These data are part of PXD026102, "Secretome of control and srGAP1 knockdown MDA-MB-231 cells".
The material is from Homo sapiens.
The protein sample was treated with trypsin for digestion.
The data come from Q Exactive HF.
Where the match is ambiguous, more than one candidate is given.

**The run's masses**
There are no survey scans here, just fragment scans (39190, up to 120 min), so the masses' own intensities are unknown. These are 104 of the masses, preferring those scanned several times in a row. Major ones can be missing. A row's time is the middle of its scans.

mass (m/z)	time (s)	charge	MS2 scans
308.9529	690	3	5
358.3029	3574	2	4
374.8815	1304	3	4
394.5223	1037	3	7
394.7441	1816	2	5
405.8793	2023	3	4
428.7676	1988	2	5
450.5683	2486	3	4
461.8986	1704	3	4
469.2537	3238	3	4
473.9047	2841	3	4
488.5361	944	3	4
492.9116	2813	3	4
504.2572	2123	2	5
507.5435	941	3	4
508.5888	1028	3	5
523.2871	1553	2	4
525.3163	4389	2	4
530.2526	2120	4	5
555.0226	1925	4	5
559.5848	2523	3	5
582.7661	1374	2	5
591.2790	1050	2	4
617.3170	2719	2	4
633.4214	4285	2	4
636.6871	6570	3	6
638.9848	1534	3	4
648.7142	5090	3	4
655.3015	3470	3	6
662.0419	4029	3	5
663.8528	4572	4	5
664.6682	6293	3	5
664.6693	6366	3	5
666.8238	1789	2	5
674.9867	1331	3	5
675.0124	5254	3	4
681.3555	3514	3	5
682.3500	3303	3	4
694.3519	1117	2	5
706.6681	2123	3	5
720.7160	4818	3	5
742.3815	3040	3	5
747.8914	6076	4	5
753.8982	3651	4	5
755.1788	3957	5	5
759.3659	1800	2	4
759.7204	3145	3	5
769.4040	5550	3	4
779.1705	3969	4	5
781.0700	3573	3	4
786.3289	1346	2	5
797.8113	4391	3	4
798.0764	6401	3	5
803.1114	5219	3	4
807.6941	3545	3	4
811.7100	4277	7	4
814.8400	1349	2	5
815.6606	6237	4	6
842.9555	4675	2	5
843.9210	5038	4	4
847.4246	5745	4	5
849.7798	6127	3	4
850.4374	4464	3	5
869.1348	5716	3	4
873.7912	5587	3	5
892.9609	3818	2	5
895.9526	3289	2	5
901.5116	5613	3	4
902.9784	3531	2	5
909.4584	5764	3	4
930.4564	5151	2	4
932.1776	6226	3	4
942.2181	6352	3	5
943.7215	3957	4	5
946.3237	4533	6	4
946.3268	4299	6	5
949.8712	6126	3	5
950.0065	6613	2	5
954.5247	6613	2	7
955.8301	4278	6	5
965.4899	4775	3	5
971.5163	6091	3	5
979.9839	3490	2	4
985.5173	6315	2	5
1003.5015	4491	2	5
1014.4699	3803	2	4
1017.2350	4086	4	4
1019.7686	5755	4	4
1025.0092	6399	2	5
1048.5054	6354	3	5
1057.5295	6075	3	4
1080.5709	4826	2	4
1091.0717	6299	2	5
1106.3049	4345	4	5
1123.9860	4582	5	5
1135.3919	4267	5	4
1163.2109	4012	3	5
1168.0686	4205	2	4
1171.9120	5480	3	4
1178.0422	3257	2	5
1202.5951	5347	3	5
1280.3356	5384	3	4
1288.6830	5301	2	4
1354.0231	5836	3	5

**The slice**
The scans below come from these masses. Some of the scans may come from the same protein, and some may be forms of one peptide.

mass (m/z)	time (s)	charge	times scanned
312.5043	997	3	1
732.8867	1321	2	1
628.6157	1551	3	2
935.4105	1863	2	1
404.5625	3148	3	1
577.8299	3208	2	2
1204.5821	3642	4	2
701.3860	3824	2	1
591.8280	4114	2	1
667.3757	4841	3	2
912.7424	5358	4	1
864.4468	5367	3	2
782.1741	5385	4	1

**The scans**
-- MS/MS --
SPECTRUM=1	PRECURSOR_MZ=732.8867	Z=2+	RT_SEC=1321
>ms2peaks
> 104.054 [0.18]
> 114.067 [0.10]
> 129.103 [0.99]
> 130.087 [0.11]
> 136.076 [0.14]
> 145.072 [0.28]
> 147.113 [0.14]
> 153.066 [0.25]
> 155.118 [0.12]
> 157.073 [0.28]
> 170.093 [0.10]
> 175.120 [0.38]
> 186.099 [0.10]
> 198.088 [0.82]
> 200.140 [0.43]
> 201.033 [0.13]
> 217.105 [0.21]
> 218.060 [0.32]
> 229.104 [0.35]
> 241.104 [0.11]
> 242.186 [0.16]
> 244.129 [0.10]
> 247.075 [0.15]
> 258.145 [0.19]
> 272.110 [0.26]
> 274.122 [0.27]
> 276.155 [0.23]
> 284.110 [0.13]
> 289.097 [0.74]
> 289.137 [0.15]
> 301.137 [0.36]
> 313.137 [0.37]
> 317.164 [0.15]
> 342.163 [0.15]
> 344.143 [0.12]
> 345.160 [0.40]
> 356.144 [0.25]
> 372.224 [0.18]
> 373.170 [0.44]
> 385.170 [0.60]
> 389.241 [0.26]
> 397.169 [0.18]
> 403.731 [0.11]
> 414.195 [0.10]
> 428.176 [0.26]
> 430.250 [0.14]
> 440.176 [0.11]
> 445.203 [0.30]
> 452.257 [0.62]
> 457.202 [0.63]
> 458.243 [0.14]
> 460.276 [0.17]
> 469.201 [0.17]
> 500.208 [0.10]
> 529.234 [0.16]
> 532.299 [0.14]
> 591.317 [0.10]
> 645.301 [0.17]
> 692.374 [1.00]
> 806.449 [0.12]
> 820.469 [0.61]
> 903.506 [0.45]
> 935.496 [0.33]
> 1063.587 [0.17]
Proposed peptide: GC(cam)ALKDKPGVYTR - 99%
Source protein: Urokinase-type plasminogen activator (PLAU, P00749)
Peak annotations:
136.076,imm(Y)
175.120,y1
218.060,b2
289.097,b3
345.160,int. C(cam)AL
372.224,int. KDK
532.299,y9^2
645.301,b6
692.374,y6
820.469,y7
935.496,y8
1063.587,y9

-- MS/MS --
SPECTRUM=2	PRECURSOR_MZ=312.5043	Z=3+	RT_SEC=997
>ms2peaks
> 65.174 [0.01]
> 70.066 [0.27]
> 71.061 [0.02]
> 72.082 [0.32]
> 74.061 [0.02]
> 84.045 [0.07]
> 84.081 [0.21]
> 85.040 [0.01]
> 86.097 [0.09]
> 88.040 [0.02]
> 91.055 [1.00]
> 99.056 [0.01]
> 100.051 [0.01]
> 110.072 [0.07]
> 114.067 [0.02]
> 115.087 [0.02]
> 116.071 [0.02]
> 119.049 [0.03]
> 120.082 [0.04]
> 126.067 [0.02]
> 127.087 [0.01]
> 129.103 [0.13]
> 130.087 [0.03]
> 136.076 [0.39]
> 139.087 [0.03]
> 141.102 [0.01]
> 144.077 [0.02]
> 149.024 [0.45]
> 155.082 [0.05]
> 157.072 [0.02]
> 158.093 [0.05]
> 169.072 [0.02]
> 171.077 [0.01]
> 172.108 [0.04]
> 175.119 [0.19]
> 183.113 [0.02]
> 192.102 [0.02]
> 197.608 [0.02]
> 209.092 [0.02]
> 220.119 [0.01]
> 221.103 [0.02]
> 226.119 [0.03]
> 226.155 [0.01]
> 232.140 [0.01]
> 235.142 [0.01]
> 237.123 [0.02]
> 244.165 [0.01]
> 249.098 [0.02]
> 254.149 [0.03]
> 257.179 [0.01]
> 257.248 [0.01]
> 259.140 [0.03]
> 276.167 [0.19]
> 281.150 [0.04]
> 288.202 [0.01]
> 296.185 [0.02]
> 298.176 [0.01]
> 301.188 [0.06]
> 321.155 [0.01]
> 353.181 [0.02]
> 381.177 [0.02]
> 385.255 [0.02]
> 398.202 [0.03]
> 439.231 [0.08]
Proposed peptide: DKPGVYTR - 90%
Source protein: Urokinase-type plasminogen activator (PLAU, P00749) (or a close relative)
Peak annotations:
70.066,imm(P)
72.082,imm(V)
74.061,imm(T)
84.081,imm(K-NH3)
88.040,a1
136.076,imm(Y)
158.093,y1-NH3
175.119,y1
220.119,y3^2
226.119,b2-H2O
254.149,int. PGV
259.140,y2-NH3
276.167,y2
381.177,b4-NH3
398.202,b4
439.231,y3

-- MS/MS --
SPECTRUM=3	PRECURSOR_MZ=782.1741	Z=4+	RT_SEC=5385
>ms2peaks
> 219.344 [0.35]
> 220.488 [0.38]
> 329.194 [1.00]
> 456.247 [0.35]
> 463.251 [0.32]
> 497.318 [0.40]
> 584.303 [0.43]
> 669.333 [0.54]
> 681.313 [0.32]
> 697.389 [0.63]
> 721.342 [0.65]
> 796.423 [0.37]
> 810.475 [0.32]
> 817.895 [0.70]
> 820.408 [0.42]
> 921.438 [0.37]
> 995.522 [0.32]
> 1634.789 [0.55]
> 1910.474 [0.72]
Proposed peptide: ALEAAQIIIDVLQLPMSKEELVEESQTK - 90%
Source protein: Pseudouridine-5'-phosphatase (PUDP, Q08623)
Peak annotations:
456.247,b5
463.251,y4
584.303,b6
697.389,b7
721.342,y6
810.475,b8
817.895,y14^2
820.408,y7
1634.789,y14

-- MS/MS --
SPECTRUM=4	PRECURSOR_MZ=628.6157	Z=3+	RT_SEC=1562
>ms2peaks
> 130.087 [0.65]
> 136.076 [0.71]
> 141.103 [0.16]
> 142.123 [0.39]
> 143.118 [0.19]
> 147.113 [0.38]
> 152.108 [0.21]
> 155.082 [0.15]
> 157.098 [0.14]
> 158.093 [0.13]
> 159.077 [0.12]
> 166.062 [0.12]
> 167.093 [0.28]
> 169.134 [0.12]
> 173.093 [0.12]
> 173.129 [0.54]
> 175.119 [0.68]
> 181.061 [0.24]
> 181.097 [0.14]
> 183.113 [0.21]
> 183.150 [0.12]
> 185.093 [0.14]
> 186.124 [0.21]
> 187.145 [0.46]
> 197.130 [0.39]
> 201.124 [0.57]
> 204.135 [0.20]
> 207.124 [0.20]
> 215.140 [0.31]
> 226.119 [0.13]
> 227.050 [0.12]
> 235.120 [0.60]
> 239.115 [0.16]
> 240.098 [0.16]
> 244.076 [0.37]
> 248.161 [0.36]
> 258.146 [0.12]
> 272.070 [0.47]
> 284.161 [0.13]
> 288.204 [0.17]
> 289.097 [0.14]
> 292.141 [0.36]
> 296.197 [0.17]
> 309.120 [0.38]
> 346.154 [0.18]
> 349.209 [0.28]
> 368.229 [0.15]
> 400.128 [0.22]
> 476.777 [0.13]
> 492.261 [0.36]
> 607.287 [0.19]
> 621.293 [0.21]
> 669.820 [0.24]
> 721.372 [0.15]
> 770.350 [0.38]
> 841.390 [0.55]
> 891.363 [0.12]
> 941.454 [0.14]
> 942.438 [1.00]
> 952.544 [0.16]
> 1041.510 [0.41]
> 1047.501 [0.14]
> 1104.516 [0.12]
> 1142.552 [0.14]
Proposed peptide: EC(cam)QQPHYYGSE(cam)VTTK - 50% or EC(cam)QQPH(cam)YYGSEVTTK - 20%
The site of the modification is ambiguous.
Source protein: Urokinase-type plasminogen activator (PLAU, P00749), if the peptide is right
Peak annotations (top candidate):
130.087,y1-NH3
136.076,imm(Y)
147.113,y1
248.161,y2
272.070,b2-H2O
349.209,y3
400.128,b3-H2O
621.293,y10^2
669.820,y11^2
721.372,y6
941.454,y8
1104.516,y9

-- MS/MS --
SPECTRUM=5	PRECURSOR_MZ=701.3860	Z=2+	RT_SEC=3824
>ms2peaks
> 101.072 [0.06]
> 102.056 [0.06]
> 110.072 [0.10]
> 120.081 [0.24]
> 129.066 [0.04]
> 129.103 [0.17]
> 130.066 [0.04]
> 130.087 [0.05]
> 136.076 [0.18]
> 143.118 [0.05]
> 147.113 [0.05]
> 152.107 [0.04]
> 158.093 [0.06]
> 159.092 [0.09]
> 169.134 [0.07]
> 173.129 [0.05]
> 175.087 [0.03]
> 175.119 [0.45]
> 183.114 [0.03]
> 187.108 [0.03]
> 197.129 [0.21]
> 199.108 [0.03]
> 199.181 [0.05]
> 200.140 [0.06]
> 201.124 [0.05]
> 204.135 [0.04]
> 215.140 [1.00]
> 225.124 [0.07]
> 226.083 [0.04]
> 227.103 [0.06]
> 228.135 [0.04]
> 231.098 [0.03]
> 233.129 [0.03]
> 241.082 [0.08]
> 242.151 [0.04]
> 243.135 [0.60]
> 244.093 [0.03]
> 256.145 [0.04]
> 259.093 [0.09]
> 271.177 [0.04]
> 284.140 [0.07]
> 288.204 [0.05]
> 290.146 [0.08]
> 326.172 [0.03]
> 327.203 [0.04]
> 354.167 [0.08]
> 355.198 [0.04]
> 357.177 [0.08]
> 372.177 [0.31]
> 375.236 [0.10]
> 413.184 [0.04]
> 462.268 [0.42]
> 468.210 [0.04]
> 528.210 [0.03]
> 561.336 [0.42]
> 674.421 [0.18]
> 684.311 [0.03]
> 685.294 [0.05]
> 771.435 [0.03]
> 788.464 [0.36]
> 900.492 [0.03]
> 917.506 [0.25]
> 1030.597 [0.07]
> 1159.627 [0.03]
Proposed peptide: LEELENLVSSLR - 99%
Source protein: Tenascin (TNC, P24821)
Peak annotations:
102.056,imm(E)
158.093,y1-NH3
173.129,int. SL-CO
175.119,y1
183.114,int. SL-H2O
187.108,int. VS
200.140,int. NL-CO
201.124,int. SL
215.140,a2
225.124,b2-H2O
226.083,int. EN-H2O
228.135,int. NL
231.098,int. EE-CO
241.082,int. EE-H2O
243.135,b2
244.093,int. EN
259.093,int. EE
271.177,y2-NH3
288.204,y2
327.203,int. NLV
354.167,b3-H2O
357.177,int. LEN
372.177,b3
375.236,y3
462.268,y4
561.336,y5
674.421,y6
771.435,y7-NH3
788.464,y7
917.506,y8
1030.597,y9
1159.627,y10

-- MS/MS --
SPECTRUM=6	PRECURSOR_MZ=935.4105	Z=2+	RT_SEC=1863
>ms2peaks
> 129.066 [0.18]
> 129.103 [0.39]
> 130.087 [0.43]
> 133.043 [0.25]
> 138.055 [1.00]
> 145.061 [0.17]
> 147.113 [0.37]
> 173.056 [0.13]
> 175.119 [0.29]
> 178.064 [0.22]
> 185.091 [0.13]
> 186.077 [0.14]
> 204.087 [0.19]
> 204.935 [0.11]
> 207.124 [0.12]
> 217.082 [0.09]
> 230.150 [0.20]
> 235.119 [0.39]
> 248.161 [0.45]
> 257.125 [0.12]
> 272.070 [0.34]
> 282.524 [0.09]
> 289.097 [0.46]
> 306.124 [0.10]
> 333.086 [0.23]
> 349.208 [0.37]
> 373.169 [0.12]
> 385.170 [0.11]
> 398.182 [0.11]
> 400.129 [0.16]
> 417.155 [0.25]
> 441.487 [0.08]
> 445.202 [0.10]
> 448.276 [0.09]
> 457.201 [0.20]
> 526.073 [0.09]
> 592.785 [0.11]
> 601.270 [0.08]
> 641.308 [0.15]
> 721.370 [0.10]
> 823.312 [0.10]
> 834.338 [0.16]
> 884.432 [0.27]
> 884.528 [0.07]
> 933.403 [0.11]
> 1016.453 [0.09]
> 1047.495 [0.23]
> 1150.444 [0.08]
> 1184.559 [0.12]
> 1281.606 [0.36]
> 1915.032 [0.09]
Proposed peptide: (carb)-EC(cam)QQPHYYGSEVTTK - 85%
Source protein: Urokinase-type plasminogen activator (PLAU, P00749)
Peak annotations:
129.103,y1-H2O
130.087,y1-NH3
133.043,imm(C(cam))
145.061,a1
147.113,y1
173.056,b1
230.150,y2-H2O
248.161,y2
333.086,b2
349.208,y3
373.169,int. GSEV
398.182,int. PHY
417.155,int. C(cam)QQ
448.276,y4
592.785,y10^2
641.308,y11^2
721.370,y7
823.312,b6
884.432,y8
1047.495,y9
1184.559,y10
1281.606,y11

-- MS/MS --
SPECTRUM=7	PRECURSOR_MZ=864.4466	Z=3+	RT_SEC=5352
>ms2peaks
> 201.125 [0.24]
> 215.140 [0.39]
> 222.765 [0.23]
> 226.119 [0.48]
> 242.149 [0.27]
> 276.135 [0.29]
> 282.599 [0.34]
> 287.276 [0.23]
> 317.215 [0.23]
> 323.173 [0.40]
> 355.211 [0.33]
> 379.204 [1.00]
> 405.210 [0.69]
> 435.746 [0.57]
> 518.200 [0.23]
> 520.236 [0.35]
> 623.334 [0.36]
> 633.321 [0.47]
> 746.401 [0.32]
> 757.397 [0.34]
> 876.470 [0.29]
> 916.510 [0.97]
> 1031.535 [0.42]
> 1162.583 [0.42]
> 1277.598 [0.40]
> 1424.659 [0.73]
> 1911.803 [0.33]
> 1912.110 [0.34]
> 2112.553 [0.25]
Proposed peptide: (ac)-AAPPQPVTHLIFDMDGLLLDTER - 90%
Source protein: Pseudouridine-5'-phosphatase (PUDP, Q08623)
Peak annotations:
201.125,int. VT
226.119,int. PQ
323.173,int. PPQ
379.204,b4
405.210,y3
520.236,y4
633.321,y5
746.401,y6
916.510,y8
1031.535,y9
1162.583,y10
1277.598,y11
1424.659,y12

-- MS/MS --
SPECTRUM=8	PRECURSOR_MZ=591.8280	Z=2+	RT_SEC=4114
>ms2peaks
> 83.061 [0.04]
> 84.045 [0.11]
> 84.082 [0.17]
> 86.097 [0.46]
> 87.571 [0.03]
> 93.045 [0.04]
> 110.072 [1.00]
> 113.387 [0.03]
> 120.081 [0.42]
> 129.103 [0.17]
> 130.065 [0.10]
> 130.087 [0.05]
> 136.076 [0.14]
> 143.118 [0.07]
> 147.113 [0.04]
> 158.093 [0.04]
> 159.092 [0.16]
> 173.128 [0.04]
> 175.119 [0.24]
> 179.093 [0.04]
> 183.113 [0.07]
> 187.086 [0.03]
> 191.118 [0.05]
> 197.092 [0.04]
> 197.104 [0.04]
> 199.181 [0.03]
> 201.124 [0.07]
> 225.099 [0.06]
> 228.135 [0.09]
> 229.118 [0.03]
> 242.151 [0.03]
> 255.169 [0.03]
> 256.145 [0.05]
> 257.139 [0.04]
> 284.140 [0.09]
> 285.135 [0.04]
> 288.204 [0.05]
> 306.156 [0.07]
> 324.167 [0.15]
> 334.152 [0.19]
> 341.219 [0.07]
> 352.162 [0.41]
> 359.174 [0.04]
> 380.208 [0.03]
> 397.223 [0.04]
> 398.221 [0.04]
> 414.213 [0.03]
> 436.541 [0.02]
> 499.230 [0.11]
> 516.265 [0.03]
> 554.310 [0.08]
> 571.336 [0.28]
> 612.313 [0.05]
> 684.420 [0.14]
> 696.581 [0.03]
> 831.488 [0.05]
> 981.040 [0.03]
Proposed peptide: (fo)-VSHFLPWIR - 60% or VS(fo)HFLPWIR - 25%
The site of the modification is ambiguous.
Source protein: Urokinase-type plasminogen activator (PLAU, P00749)
Peak annotations (top candidate):
86.097,imm(L/I)
110.072,imm(H)
120.081,imm(F)
158.093,y1-NH3
159.092,imm(W)
175.119,y1
197.092,b2-H2O
197.104,int. SH-CO
225.099,int. SH
256.145,int. PW-CO
257.139,int. HF-CO
284.140,int. PW
285.135,int. HF
288.204,y2
324.167,a3
334.152,b3-H2O
352.162,b3
397.223,int. LPW
398.221,int. HFL
499.230,b4
554.310,y4-NH3
571.336,y4
612.313,b5
684.420,y5
831.488,y6

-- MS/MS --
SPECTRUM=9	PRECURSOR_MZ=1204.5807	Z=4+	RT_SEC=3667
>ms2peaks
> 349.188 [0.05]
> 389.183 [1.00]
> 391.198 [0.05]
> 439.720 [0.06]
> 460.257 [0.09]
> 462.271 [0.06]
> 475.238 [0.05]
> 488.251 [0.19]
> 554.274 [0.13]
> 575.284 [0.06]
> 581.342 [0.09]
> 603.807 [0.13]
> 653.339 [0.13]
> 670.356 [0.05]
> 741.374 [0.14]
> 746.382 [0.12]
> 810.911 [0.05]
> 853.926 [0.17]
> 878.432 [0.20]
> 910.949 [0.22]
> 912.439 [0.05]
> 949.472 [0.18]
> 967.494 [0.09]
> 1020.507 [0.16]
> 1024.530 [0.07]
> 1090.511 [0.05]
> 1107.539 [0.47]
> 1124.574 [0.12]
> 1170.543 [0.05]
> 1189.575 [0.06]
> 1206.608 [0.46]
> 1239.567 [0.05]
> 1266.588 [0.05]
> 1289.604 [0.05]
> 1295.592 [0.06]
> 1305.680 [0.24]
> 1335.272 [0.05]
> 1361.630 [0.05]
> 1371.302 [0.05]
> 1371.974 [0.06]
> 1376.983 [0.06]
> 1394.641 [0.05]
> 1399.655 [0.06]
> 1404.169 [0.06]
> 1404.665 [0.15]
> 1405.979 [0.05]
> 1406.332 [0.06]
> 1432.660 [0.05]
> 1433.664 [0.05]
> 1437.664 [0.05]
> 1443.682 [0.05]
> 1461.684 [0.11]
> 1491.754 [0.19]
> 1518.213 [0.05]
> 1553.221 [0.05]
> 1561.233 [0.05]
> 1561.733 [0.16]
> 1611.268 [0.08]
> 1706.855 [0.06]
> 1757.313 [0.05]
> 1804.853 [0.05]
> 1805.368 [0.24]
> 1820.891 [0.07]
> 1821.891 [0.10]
Proposed peptide: not identified

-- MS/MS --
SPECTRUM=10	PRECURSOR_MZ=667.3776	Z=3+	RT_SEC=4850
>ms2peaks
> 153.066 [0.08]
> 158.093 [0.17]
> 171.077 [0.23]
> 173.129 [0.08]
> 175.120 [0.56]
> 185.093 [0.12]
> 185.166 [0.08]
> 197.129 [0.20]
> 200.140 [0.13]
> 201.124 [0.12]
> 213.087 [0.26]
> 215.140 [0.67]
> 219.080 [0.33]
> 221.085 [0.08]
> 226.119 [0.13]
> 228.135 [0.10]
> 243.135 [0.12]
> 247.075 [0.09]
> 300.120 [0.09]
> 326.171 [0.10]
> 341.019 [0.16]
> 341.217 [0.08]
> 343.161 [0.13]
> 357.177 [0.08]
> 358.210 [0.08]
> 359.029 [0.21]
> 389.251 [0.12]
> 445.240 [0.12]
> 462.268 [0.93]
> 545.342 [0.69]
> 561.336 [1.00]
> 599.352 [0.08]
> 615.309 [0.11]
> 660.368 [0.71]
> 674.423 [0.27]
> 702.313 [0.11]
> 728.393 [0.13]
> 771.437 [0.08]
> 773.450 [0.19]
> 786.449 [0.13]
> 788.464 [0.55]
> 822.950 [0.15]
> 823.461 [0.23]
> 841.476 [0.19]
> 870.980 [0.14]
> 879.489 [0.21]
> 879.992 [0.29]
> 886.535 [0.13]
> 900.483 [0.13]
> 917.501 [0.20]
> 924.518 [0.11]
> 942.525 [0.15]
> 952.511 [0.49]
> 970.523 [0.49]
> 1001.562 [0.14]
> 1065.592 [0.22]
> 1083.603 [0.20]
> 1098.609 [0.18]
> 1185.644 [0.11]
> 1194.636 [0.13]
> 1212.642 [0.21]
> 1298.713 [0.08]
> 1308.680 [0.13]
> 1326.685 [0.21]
Compared with scan 5, this peptide measures about 598.35 Da heavier. Shared peaks include that scan's y1, y4, y5, y6, y7 and y8. Shifted by that mass: scan 5's b2 to 841.476 (b7 here), b3 to 970.523 (b8 here).
Proposed peptide: ELLSRLEELENLVSSLR - 99%
Source protein: Tenascin (TNC, P24821)
Peak annotations:
158.093,y1-NH3
173.129,int. LS-CO
175.120,y1
200.140,int. NL-CO
201.124,int. LS
215.140,a2
228.135,int. NL
243.135,b2
357.177,int. LEN
358.210,y3-NH3
445.240,y4-NH3
462.268,y4
561.336,y5
599.352,b5
674.423,y6
771.437,y7-NH3
788.464,y7
822.950,y14^2
823.461,b7-H2O
841.476,b7
870.980,y15-NH3^2
879.489,y15^2
879.992,y15^2 iso1
900.483,y8-NH3
917.501,y8
942.525,a8
952.511,b8-H2O
970.523,b8
1065.592,b9-H2O
1083.603,b9
1194.636,b10-H2O
1212.642,b10
1308.680,b11-H2O
1326.685,b11
Apparently also in the isolation window: DMIDNLLSPDLIDGVLTR, 3+, precursor 667.35. Ions: b2 247.075, y3 389.251, y5 545.342, y6 660.368, b6 702.313, y7 773.450, y8 886.535, y9 1001.562, y10 1098.609, y11 1185.644

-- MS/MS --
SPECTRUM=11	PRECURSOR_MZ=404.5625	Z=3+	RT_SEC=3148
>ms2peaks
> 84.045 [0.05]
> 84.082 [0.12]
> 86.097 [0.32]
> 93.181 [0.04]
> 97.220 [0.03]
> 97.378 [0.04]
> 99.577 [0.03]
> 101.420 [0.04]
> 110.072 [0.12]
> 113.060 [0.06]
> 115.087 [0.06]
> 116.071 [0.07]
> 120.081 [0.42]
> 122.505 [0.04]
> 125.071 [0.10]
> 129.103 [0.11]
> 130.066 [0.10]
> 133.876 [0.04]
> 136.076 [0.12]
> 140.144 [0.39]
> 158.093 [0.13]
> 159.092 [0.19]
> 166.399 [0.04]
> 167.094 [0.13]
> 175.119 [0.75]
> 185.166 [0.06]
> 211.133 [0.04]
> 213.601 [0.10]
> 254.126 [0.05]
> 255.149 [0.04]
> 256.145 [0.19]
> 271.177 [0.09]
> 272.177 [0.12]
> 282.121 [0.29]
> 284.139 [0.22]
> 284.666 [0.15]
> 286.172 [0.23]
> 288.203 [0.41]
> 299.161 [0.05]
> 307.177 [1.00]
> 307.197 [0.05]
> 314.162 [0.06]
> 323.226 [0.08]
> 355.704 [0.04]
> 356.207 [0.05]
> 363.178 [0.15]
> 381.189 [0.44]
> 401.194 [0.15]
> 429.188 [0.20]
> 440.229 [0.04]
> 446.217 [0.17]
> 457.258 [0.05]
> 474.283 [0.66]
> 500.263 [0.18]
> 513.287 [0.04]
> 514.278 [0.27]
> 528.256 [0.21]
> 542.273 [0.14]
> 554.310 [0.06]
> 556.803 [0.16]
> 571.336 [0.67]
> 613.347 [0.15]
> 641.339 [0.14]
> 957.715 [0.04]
Proposed peptide: VSH(cam)FLPWIR - 85%
Source protein: Urokinase-type plasminogen activator (PLAU, P00749)
Peak annotations:
86.097,imm(L/I)
110.072,imm(H)
120.081,imm(F)
158.093,y1-NH3
159.092,imm(W)
175.119,y1
254.126,int. SH(cam)-CO
256.145,int. PW-CO
271.177,y2-NH3
282.121,int. SH(cam)
284.139,int. PW
286.172,y4^2
288.203,y2
363.178,b3-H2O
381.189,b3
429.188,int. SH(cam)F
457.258,y3-NH3
474.283,y3
500.263,a4
513.287,y7^2
528.256,b4
542.273,int. SH(cam)FL
554.310,y4-NH3
556.803,y8^2
571.336,y4
613.347,a5
641.339,b5

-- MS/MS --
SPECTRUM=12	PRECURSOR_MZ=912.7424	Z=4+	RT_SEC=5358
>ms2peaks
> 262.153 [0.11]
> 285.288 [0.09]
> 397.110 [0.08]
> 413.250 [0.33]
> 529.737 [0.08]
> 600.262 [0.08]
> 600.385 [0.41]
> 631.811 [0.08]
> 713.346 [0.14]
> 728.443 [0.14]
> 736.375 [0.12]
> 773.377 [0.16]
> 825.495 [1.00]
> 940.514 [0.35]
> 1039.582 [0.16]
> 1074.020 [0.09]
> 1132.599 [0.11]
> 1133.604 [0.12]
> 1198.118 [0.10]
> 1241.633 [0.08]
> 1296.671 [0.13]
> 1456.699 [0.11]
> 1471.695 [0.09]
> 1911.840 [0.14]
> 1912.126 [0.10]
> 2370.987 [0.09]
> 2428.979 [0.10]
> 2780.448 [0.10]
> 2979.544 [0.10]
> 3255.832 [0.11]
Proposed peptide: AAAEEQIKVLEVTEEFGVHLAELTVDPQGALAIR isolated at M+1 - 60%
Source protein: Importin-9 (IPO9, Q96P70), if the peptide is right
Peak annotations:
413.250,y8^2
600.262,b6
600.385,y6
713.346,b7
728.443,y7
825.495,y8
940.514,b9
1039.582,y10

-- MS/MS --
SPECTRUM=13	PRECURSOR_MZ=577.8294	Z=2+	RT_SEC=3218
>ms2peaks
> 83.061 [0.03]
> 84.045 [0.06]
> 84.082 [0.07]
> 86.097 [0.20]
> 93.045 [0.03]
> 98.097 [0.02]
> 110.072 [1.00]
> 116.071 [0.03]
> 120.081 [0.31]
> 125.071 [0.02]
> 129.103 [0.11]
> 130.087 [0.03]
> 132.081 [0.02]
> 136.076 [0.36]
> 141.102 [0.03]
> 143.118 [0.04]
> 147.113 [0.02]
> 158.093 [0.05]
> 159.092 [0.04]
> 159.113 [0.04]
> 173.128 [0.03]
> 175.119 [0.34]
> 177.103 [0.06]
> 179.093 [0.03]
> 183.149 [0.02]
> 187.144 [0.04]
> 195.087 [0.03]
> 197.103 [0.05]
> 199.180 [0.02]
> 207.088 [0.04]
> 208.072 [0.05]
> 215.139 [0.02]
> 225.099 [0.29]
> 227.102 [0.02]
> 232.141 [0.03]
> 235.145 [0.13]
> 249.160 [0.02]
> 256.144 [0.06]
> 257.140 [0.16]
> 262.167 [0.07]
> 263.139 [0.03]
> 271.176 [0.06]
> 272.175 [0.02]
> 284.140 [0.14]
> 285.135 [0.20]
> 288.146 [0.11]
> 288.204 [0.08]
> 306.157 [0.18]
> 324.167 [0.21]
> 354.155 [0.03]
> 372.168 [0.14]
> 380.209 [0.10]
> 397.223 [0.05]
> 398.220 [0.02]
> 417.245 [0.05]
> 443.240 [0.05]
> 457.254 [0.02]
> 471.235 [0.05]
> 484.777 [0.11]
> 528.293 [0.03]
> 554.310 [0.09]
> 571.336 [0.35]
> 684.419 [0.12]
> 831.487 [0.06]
Compared with scan 11, the neutral mass is about 57.02 Da lighter. The peaks in common include scan 11's y1, y2 and y4. Moved by the same mass, divided by the ion's charge: that scan's b3 to 324.167, b4 to 471.235, y7^2 to 484.777, y8^2 to 528.293.
Proposed peptide: VSHFLPWIR - 99%
Source protein: Urokinase-type plasminogen activator (PLAU, P00749)
Peak annotations:
86.097,imm(L/I)
110.072,imm(H)
120.081,imm(F)
158.093,y1-NH3
159.092,imm(W)
159.113,a2
175.119,y1
197.103,int. SH-CO
207.088,int. SH-H2O
225.099,int. SH
256.144,int. PW-CO
257.140,int. HF-CO
271.176,y2-NH3
284.140,int. PW
285.135,int. HF
288.204,y2
306.157,b3-H2O
324.167,b3
354.155,int. SHF-H2O
372.168,int. SHF
397.223,int. LPW
398.220,int. HFL
443.240,a4
457.254,y3-NH3
471.235,b4
484.777,y7^2
528.293,y8^2
554.310,y4-NH3
571.336,y4
684.419,y5
831.487,y6

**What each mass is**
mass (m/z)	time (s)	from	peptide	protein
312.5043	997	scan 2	DKPGVYTR	PLAU (or a close relative)
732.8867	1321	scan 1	GC(cam)ALKDKPGVYTR	PLAU
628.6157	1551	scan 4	EC(cam)QQPHYYGSE(cam)VTTK (only a guess)	PLAU, if the peptide is right
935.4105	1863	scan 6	(carb)-EC(cam)QQPHYYGSEVTTK	PLAU
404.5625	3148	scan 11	VSH(cam)FLPWIR	PLAU
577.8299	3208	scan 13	VSHFLPWIR	PLAU
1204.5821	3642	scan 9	no label	-
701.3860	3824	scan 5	LEELENLVSSLR	TNC
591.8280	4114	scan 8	(fo)-VSHFLPWIR (site uncertain)	PLAU
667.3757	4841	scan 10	ELLSRLEELENLVSSLR	TNC
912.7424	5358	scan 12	AAAEEQIKVLEVTEEFGVHLAELTVDPQGALAIR isolated at M+1 (uncertain)	IPO9, if the peptide is right
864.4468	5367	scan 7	(ac)-AAPPQPVTHLIFDMDGLLLDTER	PUDP
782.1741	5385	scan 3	ALEAAQIIIDVLQLPMSKEELVEESQTK	PUDP

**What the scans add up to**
- Scans 1, 2, 6, 8, 11 and 13: 4 peptides of Urokinase-type plasminogen activator (PLAU, P00749). These scans cover residues 344-358 and 399-420 of its 431 residues. 1 of the peptides could also come from a close relative. Scan 4 may belong here too.
- Scans 3 and 7: 2 peptides of Pseudouridine-5'-phosphatase (PUDP, Q08623). These scans cover residues 2-24 and 54-81 of its 228 residues.
- Scans 5 and 10: 2 peptides of Tenascin (TNC, P24821). These scans cover residues 121-137 of its 2201 residues.